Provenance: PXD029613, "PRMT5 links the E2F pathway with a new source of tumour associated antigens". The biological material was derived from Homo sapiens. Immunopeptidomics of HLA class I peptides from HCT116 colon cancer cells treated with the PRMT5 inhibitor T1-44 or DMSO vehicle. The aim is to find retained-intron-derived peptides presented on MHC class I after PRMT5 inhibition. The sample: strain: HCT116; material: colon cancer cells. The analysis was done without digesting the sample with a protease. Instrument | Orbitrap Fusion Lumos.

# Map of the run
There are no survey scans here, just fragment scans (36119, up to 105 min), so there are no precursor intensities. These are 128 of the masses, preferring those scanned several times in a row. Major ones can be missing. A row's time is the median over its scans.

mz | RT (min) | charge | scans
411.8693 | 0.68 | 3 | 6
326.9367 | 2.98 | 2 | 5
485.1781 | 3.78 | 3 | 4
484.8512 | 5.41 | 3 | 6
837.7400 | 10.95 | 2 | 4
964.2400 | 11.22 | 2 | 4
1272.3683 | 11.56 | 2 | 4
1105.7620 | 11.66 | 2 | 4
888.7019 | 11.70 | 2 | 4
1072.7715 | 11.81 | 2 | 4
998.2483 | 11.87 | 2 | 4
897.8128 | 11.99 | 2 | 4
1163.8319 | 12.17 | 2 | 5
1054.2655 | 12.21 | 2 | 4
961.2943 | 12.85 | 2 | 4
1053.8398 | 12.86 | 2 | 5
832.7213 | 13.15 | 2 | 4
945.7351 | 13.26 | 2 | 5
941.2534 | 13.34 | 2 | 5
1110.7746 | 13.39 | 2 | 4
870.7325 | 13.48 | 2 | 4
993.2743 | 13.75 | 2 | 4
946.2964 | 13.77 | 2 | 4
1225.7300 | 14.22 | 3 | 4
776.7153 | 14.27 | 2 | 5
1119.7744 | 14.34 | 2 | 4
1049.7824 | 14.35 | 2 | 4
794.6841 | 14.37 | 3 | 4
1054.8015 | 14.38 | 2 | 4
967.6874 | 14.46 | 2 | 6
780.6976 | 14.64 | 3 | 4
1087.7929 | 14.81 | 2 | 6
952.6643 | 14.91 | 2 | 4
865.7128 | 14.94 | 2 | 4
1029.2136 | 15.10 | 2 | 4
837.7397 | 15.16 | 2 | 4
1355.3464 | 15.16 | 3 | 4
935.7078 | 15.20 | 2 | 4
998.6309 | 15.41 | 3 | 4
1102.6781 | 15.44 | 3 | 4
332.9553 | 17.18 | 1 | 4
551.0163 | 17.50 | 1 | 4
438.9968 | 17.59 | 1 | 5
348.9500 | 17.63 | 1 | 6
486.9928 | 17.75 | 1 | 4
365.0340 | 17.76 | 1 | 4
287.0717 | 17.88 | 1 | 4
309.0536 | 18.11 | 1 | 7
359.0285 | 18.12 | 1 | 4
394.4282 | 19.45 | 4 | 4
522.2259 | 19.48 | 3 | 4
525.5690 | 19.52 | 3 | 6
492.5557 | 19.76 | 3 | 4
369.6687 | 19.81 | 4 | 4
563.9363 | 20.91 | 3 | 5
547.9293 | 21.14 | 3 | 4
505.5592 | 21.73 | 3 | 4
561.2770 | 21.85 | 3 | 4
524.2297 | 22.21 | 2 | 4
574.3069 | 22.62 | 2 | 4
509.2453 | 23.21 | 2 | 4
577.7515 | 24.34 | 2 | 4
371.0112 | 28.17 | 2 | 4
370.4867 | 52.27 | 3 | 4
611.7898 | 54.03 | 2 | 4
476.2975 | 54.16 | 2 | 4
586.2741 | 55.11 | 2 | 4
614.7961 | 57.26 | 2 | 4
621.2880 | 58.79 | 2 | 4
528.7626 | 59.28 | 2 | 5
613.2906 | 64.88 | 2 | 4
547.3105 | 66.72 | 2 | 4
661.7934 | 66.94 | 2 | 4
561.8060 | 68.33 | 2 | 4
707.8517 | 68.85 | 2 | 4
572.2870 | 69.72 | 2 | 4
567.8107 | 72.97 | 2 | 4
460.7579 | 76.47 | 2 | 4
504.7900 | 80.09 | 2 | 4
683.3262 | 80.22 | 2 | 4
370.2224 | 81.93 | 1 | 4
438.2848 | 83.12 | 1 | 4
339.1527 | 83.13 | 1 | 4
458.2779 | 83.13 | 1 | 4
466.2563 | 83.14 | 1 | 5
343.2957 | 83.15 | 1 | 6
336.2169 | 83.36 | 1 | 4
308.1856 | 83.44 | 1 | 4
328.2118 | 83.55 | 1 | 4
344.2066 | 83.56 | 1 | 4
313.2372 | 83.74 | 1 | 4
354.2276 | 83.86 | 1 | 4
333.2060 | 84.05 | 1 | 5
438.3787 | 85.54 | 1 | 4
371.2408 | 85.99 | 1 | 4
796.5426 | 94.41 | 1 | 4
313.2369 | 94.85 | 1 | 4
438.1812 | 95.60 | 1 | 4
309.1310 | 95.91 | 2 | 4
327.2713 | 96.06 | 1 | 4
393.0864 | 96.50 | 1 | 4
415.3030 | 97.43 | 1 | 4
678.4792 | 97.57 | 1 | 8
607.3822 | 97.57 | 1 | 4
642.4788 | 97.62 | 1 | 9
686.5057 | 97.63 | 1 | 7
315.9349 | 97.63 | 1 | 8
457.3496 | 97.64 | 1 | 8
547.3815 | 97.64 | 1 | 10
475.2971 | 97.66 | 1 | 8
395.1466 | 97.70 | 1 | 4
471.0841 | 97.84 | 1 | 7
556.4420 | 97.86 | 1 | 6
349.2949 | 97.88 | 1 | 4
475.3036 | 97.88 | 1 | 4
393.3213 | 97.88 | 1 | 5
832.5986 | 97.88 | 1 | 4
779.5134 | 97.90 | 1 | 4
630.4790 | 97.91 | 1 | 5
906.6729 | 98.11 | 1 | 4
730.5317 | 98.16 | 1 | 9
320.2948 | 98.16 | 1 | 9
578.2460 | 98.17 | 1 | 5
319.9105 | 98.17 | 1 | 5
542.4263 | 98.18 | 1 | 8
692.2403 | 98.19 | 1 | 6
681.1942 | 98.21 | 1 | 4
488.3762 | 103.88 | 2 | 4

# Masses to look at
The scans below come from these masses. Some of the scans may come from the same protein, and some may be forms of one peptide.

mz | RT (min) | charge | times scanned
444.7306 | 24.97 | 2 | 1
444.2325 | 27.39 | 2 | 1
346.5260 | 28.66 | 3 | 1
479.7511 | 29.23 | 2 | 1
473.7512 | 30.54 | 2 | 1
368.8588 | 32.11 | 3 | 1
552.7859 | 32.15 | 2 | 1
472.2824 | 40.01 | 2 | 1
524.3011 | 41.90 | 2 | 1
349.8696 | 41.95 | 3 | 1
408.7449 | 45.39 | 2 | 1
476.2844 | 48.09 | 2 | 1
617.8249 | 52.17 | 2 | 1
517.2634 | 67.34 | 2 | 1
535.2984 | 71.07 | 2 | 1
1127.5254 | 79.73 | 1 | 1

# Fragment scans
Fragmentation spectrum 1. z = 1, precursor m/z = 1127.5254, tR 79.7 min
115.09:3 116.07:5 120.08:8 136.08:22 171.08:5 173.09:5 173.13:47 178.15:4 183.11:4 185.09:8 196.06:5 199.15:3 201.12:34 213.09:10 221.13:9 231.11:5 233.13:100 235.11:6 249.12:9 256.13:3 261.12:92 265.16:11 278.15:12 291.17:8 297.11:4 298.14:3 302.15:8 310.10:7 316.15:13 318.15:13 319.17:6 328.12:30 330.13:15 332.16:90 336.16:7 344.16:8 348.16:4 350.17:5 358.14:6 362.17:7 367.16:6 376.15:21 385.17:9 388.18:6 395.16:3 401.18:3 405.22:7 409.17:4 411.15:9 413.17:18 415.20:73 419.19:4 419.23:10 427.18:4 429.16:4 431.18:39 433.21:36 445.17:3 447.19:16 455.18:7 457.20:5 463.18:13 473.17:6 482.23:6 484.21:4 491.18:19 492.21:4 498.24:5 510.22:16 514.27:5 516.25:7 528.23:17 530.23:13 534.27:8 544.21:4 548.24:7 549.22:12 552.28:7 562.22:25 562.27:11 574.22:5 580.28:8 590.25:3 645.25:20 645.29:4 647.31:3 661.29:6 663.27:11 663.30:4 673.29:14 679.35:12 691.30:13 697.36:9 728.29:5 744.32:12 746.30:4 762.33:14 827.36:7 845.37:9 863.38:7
Match: TVDDPYATFV
Probability: 0.99
From: Cofilin-1 (CFL1, P23528)
Peak identities:
- imm. F, 120.08
- imm. Y, 136.08
- a2+, 173.13
- b2+, 201.12
- y2+, 265.16
- b3+, 316.15
- YAT-H2O internal, 318.15
- DDP internal, 328.12
- VDD internal, 330.13
- PYA internal, 332.16
- YAT internal, 336.16
- DPY internal, 376.15
- y4-H2O+, 419.23
- VDDP internal, 427.18
- b4+, 431.18
- PYAT internal, 433.21
- DPYA internal, 447.19
- DDPY internal, 491.18
- b5-H2O+, 510.22
- b5+, 528.23
- PYATF internal, 580.28
- a6+, 663.30
- b6-H2O+, 673.29
- y6-H2O+, 679.35
- b6+, 691.30
- y6+, 697.36
- b7-H2O+, 744.32
- b7+, 762.33
- b8-H2O+, 845.37
- b8+, 863.38

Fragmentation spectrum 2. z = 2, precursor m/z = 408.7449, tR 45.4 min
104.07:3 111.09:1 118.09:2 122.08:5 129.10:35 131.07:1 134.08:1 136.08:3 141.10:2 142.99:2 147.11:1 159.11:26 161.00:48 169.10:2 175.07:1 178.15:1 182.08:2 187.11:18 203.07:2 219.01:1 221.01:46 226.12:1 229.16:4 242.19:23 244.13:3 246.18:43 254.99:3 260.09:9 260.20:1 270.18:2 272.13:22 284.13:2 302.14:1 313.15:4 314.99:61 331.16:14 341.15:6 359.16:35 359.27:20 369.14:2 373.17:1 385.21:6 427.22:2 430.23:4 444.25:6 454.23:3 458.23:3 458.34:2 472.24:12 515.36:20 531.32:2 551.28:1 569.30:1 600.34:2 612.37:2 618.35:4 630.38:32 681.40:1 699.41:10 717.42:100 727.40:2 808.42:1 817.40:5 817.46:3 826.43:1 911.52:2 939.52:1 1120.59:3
Match: VSDGVIKV
Probability: 0.99
From: Cofilin-1 (CFL1, P23528)
Peak identities:
- y1+, 118.09
- a2+, 159.11
- b2-H2O+, 169.10
- SD-CO internal, 175.07
- b2+, 187.11
- SD internal, 203.07
- y2-NH3+, 229.16
- IK internal, 242.19
- y2+, 246.18
- SDG internal, 260.09
- GVI internal, 270.18
- DGV internal, 272.13
- b3-H2O+, 284.13
- b3+, 302.14
- a4+, 331.16
- b4-H2O+, 341.15
- b4+, 359.16
- y3+, 359.27
- DGVI internal, 385.21
- a5+, 430.23
- b5+, 458.23
- y4+, 458.34
- y5+, 515.36
- y6-H2O+, 612.37
- y6+, 630.38
- b7-H2O+, 681.40
- b7+, 699.41
- y7+, 717.42

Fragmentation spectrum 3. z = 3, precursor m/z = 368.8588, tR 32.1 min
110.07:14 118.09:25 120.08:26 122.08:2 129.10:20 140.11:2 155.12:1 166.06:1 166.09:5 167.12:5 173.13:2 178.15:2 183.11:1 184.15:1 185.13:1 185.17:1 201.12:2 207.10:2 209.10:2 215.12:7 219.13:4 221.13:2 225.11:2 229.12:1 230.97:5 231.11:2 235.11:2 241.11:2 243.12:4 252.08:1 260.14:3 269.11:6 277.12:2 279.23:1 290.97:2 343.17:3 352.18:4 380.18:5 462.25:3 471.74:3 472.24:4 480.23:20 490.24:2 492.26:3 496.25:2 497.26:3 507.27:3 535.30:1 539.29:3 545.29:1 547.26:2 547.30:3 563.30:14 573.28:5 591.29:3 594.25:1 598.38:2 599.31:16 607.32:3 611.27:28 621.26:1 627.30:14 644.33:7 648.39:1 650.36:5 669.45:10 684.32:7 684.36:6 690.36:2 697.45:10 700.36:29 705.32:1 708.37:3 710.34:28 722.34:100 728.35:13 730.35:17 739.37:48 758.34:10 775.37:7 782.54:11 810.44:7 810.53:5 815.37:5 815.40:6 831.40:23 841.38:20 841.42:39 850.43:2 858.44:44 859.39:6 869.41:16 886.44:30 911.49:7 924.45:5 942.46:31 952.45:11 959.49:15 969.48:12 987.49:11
Match: KMHARDFTV
Probability: 0.99
From: Eukaryotic initiation factor 4A-I (EIF4A1, P60842) (or a close relative)
Peak identities:
- imm. H, 110.07
- y1+, 118.09
- imm. F, 120.08
- y2-H2O+, 201.12
- y2+, 219.13
- b2-NH3+, 243.12
- b2+, 260.14
- ARD internal, 343.17
- b3-NH3+, 380.18
- HARD internal, 480.23
- ARDF internal, 490.24
- MHAR internal, 496.25
- b5-NH3+, 607.32
- y6-H2O+, 690.36
- y6+, 708.37
- b6-NH3+, 722.34
- b6+, 739.37
- a7+, 858.44
- b7-NH3+, 869.41
- b7+, 886.44
- a8+, 959.49
- b8-H2O+, 969.48
- b8+, 987.49

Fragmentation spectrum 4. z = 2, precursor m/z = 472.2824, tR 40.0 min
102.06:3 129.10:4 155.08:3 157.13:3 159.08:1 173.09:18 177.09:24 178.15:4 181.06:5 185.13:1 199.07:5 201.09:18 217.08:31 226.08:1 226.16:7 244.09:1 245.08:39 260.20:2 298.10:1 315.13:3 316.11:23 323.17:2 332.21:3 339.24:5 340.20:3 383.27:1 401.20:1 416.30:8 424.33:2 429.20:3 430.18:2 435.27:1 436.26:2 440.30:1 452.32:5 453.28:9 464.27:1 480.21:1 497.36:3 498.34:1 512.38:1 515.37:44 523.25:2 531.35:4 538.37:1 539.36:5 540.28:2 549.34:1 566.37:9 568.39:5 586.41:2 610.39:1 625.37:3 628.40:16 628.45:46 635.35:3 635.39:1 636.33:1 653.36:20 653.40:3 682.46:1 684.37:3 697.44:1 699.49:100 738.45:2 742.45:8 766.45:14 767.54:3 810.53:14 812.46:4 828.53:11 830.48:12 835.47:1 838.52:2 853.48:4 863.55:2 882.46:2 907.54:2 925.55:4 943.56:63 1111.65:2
Match: DEAIVRKL
Probability: 0.99
From: Guanine nucleotide exchange protein SMCR8 (SMCR8, Q8TEV9)
Peak identities:
- imm. E, 102.06
- AI-CO internal, 157.13
- AI internal, 185.13
- a2+, 217.08
- b2+, 245.08
- y2+, 260.20
- b3-H2O+, 298.10
- b3+, 316.11
- a4+, 401.20
- y3+, 416.30
- b4+, 429.20
- AIVR internal, 440.30
- y4-H2O+, 497.36
- y4-NH3+, 498.34
- y4+, 515.37
- y5+, 628.45
- y6-NH3+, 682.46
- b6+, 684.37
- y6+, 699.49
- y7-H2O+, 810.53
- b7+, 812.46
- y7+, 828.53
- precursor+, 943.56
Probably mixed in: AENPKLISA, 2+, precursor 471.77. Ions: y2+ 177.09, b2+ 201.09, b3+ 315.13, y5+ 531.35, b5+ 540.28, y6+ 628.40, b6+ 653.36, y7+ 742.45, b7+ 766.45, b8+ 853.48

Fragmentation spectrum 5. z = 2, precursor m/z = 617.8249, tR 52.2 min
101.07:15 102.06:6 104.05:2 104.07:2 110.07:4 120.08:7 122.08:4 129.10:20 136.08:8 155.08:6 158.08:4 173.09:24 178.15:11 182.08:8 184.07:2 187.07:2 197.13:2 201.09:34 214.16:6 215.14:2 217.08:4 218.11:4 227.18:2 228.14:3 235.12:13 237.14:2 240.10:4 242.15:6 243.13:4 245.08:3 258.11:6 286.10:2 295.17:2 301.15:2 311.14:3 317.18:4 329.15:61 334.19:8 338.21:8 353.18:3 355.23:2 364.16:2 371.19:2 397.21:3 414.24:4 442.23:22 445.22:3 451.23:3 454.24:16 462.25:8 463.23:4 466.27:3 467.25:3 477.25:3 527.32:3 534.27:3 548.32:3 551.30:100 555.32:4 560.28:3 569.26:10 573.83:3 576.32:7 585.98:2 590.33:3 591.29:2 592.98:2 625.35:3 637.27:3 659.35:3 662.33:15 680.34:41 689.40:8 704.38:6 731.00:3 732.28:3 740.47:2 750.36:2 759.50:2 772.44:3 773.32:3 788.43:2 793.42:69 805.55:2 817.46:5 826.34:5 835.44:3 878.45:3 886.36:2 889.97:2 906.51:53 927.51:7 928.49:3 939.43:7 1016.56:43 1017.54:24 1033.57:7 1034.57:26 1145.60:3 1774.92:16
Match: AEQLLEPHVQA
Probability: 0.99
From: Myotonin-protein kinase (DMPK, Q09013)
Peak identities:
- imm. Q, 101.07
- imm. E, 102.06
- imm. H, 110.07
- a2+, 173.09
- b2+, 201.09
- QL-CO internal, 214.16
- LE-CO internal, 215.14
- y2+, 218.11
- LL internal, 227.18
- VQ internal, 228.14
- PH internal, 235.12
- HV internal, 237.14
- EQ-H2O internal, 240.10
- QL internal, 242.15
- LE internal, 243.13
- EQ internal, 258.11
- a3+, 301.15
- b3-H2O+, 311.14
- y3+, 317.18
- b3+, 329.15
- PHV internal, 334.19
- EQL-H2O internal, 353.18
- QLL internal, 355.23
- EPH internal, 364.16
- EQL internal, 371.19
- a4+, 414.24
- b4+, 442.23
- y4+, 454.24
- PHVQ internal, 462.25
- EPHV internal, 463.23
- LEPH internal, 477.25
- a5+, 527.32
- y5-NH3+, 534.27
- y5+, 551.30
- b5+, 555.32
- y6-H2O+, 662.33
- y6+, 680.34
- y7+, 793.42
- y8+, 906.51
- y9-H2O+, 1016.56
- b9+, 1017.54
- y9+, 1034.57
- b10+, 1145.60

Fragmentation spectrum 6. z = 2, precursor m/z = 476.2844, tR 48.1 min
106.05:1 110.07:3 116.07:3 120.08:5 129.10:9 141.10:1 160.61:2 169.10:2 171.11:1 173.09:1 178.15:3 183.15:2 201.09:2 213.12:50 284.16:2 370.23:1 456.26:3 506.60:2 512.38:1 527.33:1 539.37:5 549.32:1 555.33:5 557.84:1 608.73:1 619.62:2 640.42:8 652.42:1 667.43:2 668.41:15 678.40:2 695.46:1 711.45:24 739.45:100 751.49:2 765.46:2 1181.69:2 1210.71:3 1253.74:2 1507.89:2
Match: AEVRVIAPP
Probability: 0.99
From: Leucine-rich repeat-containing protein 20 (LRRC20, Q8TCA0)
Peak identities:
- y1+, 116.07
- AP-CO internal, 141.10
- AP internal, 169.10
- a2+, 173.09
- b2+, 201.09
- y2+, 213.12
- y3+, 284.16
- b7++, 370.23
- b4+, 456.26
- a5+, 527.33
- b5+, 555.33
- a6+, 640.42
- y6+, 652.42
- b6+, 668.41
- a7+, 711.45
- b7+, 739.45
- y7+, 751.49

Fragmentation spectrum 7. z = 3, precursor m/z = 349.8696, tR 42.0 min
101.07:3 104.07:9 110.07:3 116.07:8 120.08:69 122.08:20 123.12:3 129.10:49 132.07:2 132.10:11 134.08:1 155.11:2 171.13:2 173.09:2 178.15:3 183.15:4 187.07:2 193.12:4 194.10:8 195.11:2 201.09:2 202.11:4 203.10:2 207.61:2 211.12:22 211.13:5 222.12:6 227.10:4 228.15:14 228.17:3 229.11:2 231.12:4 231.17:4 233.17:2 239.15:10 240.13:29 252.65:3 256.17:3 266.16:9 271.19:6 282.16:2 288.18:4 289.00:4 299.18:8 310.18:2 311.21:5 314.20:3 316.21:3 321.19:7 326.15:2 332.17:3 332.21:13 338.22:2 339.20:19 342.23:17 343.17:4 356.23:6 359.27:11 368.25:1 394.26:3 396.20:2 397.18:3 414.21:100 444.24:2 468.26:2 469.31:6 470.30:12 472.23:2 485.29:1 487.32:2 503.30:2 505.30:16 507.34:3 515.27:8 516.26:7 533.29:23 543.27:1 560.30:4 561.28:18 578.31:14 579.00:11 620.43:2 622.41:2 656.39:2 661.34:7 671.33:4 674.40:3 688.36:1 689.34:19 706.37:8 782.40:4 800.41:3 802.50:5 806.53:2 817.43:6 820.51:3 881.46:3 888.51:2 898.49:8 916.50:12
Match: ARADFQKVL
Probability: 0.99
From: Peptidyl-prolyl cis-trans isomerase FKBP4 (FKBP4, Q02790)
Peak identities:
- imm. Q, 101.07
- imm. F, 120.08
- y1+, 132.10
- AD internal, 187.07
- b4++, 207.61
- b2-NH3+, 211.12
- b2+, 228.15
- KV internal, 228.17
- y2+, 231.17
- a3+, 271.19
- b3-NH3+, 282.16
- b3+, 299.18
- RAD internal, 343.17
- QKV internal, 356.23
- y3+, 359.27
- b4-H2O+, 396.20
- b4-NH3+, 397.18
- b4+, 414.21
- y4-H2O+, 469.31
- y4-NH3+, 470.30
- y4+, 487.32
- FQKV internal, 503.30
- a5+, 533.29
- b5-H2O+, 543.27
- b5+, 561.28
- a6+, 661.34
- b6-H2O+, 671.33
- b6+, 689.34
- b7-NH3+, 800.41
- b7+, 817.43
- a8+, 888.51
- b8-H2O+, 898.49
- b8+, 916.50

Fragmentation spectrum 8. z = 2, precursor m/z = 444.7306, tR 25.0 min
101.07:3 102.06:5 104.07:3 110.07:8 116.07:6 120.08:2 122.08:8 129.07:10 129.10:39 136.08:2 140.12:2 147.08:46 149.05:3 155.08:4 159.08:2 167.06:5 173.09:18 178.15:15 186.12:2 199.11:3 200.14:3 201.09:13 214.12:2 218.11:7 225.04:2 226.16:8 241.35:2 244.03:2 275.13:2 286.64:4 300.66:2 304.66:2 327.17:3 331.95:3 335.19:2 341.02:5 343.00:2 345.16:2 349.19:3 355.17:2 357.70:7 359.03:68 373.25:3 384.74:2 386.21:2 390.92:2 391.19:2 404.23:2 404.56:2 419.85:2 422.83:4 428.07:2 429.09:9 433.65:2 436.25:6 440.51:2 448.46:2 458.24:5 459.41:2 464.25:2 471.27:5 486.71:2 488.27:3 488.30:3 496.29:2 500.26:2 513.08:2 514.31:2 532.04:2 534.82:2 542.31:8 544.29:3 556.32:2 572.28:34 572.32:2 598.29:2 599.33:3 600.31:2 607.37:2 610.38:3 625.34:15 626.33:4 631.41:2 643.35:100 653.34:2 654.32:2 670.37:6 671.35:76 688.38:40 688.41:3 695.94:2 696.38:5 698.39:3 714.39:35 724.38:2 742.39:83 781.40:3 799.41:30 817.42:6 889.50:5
Match: AETRNVAGA
Probability: 0.99
From: tRNA (guanine-N(7)-)-methyltransferase (METTL1, Q9UBP6)
Peak identities:
- imm. E, 102.06
- y2-H2O+, 129.07
- y2+, 147.08
- a2+, 173.09
- NV-CO internal, 186.12
- b2+, 201.09
- NV internal, 214.12
- y3+, 218.11
- b5++, 286.64
- b6-H2O++, 327.17
- b4+, 458.24
- TRNV internal, 471.27
- a5+, 544.29
- b5+, 572.28
- a6+, 643.35
- b6-H2O+, 653.34
- b6-NH3+, 654.32
- y7-H2O+, 670.37
- b6+, 671.35
- y7+, 688.38
- a7+, 714.39
- b7-H2O+, 724.38
- b7+, 742.39
- b8-H2O+, 781.40
- b8+, 799.41
- y8+, 817.42

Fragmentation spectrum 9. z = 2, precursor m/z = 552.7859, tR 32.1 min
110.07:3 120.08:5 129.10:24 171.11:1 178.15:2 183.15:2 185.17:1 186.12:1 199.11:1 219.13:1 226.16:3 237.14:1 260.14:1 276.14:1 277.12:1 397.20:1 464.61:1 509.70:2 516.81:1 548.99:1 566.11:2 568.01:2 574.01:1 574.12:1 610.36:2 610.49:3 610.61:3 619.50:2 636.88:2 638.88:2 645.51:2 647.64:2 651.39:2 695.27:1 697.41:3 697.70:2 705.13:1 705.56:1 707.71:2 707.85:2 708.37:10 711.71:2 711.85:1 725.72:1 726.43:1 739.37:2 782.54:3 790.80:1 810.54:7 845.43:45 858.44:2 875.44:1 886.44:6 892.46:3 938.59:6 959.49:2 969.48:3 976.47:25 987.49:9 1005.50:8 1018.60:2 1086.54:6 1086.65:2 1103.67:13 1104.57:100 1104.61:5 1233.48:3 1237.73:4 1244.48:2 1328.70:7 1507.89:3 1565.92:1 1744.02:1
The same neutral mass as scan 3, in a different charge state and at about the same time. The peaks in common include scan 3's b2+, b6+, b7+, b8+, y2+ and y6+.
Match: KMHARDFTV
Probability: 0.99
From: Eukaryotic initiation factor 4A-I (EIF4A1, P60842) (or a close relative)
Peak identities:
- imm. H, 110.07
- imm. F, 120.08
- y2+, 219.13
- b2+, 260.14
- b3+, 397.20
- y6+, 708.37
- b6+, 739.37
- y7+, 845.43
- a7+, 858.44
- b7+, 886.44
- a8+, 959.49
- b8-H2O+, 969.48
- y8+, 976.47
- b8+, 987.49
- precursor+, 1104.57

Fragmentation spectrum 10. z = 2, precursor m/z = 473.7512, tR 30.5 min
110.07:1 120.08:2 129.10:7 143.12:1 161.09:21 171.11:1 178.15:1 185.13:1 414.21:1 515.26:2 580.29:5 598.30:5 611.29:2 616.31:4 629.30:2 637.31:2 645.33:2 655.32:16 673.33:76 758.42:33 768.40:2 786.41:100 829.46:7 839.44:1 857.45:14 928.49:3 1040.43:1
Match: REQTTGLAA
Probability: 0.99
From: GRIP1-associated protein 1 (GRIPAP1, Q4V328)
Peak identities:
- GL-CO internal, 143.12
- y2+, 161.09
- GL internal, 171.11
- LA internal, 185.13
- b3+, 414.21
- b4+, 515.26
- b5-H2O+, 598.30
- b5+, 616.31
- a6+, 645.33
- b6-H2O+, 655.32
- b6+, 673.33
- a7+, 758.42
- b7-H2O+, 768.40
- b7+, 786.41
- a8+, 829.46
- b8-H2O+, 839.44
- b8+, 857.45

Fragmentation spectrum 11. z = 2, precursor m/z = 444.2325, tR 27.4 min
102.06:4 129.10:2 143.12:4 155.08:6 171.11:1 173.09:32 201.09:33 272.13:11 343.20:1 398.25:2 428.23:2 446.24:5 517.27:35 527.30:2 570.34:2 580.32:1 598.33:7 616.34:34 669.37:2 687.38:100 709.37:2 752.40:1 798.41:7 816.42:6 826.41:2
Match: AEAVARAEA
Probability: 0.99
From: Latent-transforming growth factor beta-binding protein 4 (LTBP4, Q8N2S1)
Peak identities:
- imm. E, 102.06
- AV-CO internal, 143.12
- AV internal, 171.11
- a2+, 173.09
- b2+, 201.09
- b3+, 272.13
- AVAR internal, 398.25
- y4-H2O+, 428.23
- y4+, 446.24
- y5+, 517.27
- a6+, 570.34
- b6-H2O+, 580.32
- b6+, 598.33
- y6+, 616.34
- b7+, 669.37
- y7+, 687.38
- b8+, 798.41
- y8+, 816.42

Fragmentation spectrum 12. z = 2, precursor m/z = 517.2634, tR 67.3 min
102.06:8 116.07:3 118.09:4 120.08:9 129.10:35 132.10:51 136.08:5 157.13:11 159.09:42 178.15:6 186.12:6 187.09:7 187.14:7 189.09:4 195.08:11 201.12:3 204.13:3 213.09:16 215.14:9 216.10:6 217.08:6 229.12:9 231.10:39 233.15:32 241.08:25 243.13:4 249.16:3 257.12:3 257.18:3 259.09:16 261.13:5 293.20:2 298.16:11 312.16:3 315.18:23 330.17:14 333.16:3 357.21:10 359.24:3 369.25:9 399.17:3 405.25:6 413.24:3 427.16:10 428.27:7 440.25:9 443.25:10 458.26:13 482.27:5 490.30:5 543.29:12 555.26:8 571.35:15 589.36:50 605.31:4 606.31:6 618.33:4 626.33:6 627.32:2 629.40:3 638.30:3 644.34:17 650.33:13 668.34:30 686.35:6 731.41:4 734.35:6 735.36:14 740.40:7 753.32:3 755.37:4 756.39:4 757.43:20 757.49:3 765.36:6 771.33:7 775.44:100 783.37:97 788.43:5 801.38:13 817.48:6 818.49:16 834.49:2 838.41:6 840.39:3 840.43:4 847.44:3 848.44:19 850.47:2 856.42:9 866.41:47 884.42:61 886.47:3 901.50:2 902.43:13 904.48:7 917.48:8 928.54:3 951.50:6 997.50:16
Match: EEWKLDTL
Probability: 0.99
From: Eukaryotic initiation factor 4A-I (EIF4A1, P60842) (or a close relative)
Peak identities:
- a1+, 102.06
- y1+, 132.10
- imm. W, 159.09
- DT-CO internal, 189.09
- LD-CO internal, 201.12
- y2-H2O+, 215.14
- DT internal, 217.08
- LD internal, 229.12
- a2+, 231.10
- y2+, 233.15
- b2-H2O+, 241.08
- b2+, 259.09
- WK internal, 315.18
- y3-H2O+, 330.17
- KLD internal, 357.21
- b3-H2O+, 427.16
- WKL internal, 428.27
- y4-H2O+, 443.25
- KLDT internal, 458.26
- WKLD internal, 543.29
- b4-H2O+, 555.26
- y5-H2O+, 571.35
- y5+, 589.36
- b5-H2O+, 668.34
- b5+, 686.35
- y6-H2O+, 757.43
- y6+, 775.44
- b6-H2O+, 783.37
- b6+, 801.38
- b7-H2O+, 884.42
- y7-H2O+, 886.47
- b7+, 902.43
- y7+, 904.48
Probably mixed in: ALLEMDARL, 2+, precursor 516.28. Ions: y3+ 359.24, y5+ 605.31, y6+ 734.35, y7+ 847.44

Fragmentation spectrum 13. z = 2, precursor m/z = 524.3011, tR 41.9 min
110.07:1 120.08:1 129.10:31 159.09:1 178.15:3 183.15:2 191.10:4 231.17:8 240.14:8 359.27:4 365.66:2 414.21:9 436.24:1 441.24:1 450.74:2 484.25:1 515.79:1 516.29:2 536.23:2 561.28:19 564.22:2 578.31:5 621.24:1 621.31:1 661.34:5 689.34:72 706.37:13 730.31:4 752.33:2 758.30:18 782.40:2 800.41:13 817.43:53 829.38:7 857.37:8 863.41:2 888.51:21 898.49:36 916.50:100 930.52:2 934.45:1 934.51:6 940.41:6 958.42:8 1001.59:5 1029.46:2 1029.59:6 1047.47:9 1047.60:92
The same neutral mass as scan 7, at another charge and at about the same time. Shared peaks include that scan's b4+, b5+, b6+, b7+, b8+, y2+ and y3+.
Match: ARADFQKVL
Probability: 0.98
From: Peptidyl-prolyl cis-trans isomerase FKBP4 (FKBP4, Q02790)
Peak identities:
- imm. F, 120.08
- y2+, 231.17
- y3+, 359.27
- b4+, 414.21
- precursor-NH3++, 515.79
- b5+, 561.28
- a6+, 661.34
- b6+, 689.34
- b7-NH3+, 800.41
- b7+, 817.43
- a8+, 888.51
- b8-H2O+, 898.49
- b8+, 916.50
- precursor+, 1047.60

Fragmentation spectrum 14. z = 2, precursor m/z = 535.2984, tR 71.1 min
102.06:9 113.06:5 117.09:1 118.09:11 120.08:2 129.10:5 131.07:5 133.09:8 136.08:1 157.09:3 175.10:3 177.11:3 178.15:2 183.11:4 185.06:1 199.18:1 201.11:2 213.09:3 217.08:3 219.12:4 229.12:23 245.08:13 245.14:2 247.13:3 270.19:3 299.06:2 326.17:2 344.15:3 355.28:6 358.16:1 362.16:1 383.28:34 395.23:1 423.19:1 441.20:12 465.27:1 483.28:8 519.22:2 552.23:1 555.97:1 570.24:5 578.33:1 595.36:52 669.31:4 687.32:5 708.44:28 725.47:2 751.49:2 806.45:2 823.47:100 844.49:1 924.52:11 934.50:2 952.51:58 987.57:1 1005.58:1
Match: RLLPDLDEV
Probability: 0.99
From: Ankyrin repeat- and BTB/POZ domain-containing protein 3 (ABTB3, A6QL63)
Peak identities:
- imm. E, 102.06
- y1+, 118.09
- PD internal, 213.09
- DE-CO internal, 217.08
- y2-H2O+, 229.12
- DE internal, 245.08
- y2+, 247.13
- b2+, 270.19
- LPD internal, 326.17
- y3-H2O+, 344.15
- a3+, 355.28
- LDE internal, 358.16
- y3+, 362.16
- b3+, 383.28
- PDLD internal, 441.20
- PDLDE internal, 570.24
- b5-NH3+, 578.33
- b5+, 595.36
- y6-H2O+, 669.31
- y6+, 687.32
- b6+, 708.44
- b7-NH3+, 806.45
- b7+, 823.47
- a8+, 924.52
- b8-H2O+, 934.50
- b8+, 952.51

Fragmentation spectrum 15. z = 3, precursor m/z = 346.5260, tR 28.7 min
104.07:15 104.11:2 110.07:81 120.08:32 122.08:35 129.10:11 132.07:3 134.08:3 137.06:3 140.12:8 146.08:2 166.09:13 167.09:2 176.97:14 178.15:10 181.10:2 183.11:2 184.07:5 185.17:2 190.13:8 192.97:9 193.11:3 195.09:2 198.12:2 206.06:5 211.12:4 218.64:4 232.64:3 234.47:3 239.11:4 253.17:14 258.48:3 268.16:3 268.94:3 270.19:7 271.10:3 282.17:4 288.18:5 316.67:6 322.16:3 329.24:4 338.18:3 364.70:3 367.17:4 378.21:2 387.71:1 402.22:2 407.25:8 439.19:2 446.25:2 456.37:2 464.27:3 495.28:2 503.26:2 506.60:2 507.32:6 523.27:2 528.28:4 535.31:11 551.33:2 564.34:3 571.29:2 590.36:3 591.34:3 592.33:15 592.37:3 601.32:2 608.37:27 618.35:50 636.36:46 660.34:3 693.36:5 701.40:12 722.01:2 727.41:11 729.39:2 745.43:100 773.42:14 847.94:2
Match: IRHGATHVF
Probability: 0.99
From: SWI/SNF-related matrix-associated actin-dependent regulator of chromatin subfamily A member 5 (SMARCA5, O60264) (or a close relative)
Peak identities:
- imm. H, 110.07
- imm. F, 120.08
- y1+, 166.09
- HG-CO internal, 167.09
- HG internal, 195.09
- TH-CO internal, 211.12
- b4++, 232.64
- TH internal, 239.11
- b2-NH3+, 253.17
- b5++, 268.16
- b2+, 270.19
- THV internal, 338.18
- HGAT internal, 367.17
- b7-H2O++, 378.21
- y3+, 402.22
- b3+, 407.25
- b4+, 464.27
- y4+, 503.26
- a5+, 507.32
- b5+, 535.31
- a6+, 608.37
- b6-H2O+, 618.35
- b6+, 636.36
- a7+, 745.43
- b7+, 773.42

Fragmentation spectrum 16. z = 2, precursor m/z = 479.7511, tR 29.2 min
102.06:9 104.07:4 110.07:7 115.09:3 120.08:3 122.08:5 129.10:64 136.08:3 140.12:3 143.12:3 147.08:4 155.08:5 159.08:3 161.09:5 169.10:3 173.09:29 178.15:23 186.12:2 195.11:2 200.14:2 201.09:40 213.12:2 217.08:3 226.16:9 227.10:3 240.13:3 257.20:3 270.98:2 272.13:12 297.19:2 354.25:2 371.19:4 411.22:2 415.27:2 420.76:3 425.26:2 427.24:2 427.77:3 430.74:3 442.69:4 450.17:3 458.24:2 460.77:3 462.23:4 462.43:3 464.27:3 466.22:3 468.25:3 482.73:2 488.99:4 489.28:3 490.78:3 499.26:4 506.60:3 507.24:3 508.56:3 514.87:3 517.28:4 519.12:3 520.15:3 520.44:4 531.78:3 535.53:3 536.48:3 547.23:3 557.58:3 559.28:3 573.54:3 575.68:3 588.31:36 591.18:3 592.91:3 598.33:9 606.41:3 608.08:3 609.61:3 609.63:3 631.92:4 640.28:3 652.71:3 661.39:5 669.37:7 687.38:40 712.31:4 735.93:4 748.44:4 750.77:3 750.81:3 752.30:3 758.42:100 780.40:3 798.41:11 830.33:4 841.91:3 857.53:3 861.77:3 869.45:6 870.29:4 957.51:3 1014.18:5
Against scan 11, the neutral mass is about 71.04 Da heavier. The peaks in common include scan 11's b2+, b3+, b6+, b7+ and b8+. Shifted by that mass: scan 11's y4+ to 517.28 (y5+ here), y5+ to 588.31 (y6+ here), y6+ to 687.38 (y7+ here), y7+ to 758.42 (y8+ here).
Match: AEAVARAEAA
Probability: 0.99
From: Latent-transforming growth factor beta-binding protein 4 (LTBP4, Q8N2S1)
Peak identities:
- imm. E, 102.06
- y2+, 161.09
- a2+, 173.09
- b2+, 201.09
- b3+, 272.13
- b4+, 371.19
- y5-H2O+, 499.26
- y5+, 517.28
- y6+, 588.31
- b6+, 598.33
- b7+, 669.37
- y7+, 687.38
- y8+, 758.42
- b8-H2O+, 780.40
- b8+, 798.41
- b9+, 869.45

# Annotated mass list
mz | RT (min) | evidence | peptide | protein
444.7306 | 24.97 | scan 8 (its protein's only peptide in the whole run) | AETRNVAGA | METTL1 (rests on one peptide)
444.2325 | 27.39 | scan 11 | AEAVARAEA | LTBP4
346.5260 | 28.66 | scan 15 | IRHGATHVF | SMARCA5 (or a close relative)
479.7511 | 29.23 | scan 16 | AEAVARAEAA | LTBP4
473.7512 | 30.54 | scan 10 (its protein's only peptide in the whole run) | REQTTGLAA | GRIPAP1 (rests on one peptide)
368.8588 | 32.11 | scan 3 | KMHARDFTV | EIF4A1 (or a close relative)
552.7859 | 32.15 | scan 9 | KMHARDFTV | EIF4A1 (or a close relative)
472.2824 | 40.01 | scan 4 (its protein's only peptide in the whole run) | DEAIVRKL | SMCR8 (rests on one peptide)
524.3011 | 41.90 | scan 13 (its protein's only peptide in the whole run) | ARADFQKVL | FKBP4 (rests on one peptide)
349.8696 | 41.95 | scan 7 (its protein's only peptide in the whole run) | ARADFQKVL | FKBP4 (rests on one peptide)
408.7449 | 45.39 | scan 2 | VSDGVIKV | CFL1
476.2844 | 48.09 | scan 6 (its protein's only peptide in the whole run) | AEVRVIAPP | LRRC20 (rests on one peptide)
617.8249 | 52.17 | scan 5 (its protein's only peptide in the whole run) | AEQLLEPHVQA | DMPK (rests on one peptide)
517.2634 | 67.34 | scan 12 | EEWKLDTL | EIF4A1 (or a close relative)
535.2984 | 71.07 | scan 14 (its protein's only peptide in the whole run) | RLLPDLDEV | ABTB3 (rests on one peptide)
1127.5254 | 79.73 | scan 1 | TVDDPYATFV | CFL1

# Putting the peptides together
- Scans 1 and 2: 2 peptides of Cofilin-1 (CFL1, P23528). These scans cover residues 7-14 and 63-72 of its 166 residues.
- Scans 3, 9 and 12: 2 peptides of Eukaryotic initiation factor 4A-I (EIF4A1, P60842). These scans cover residues 256-263 and 291-299 of its 406 residues. Each could also come from a close relative.
- Scans 11 and 16: 2 peptides of Latent-transforming growth factor beta-binding protein 4 (LTBP4, Q8N2S1). These scans cover residues 249-258 of its 1624 residues.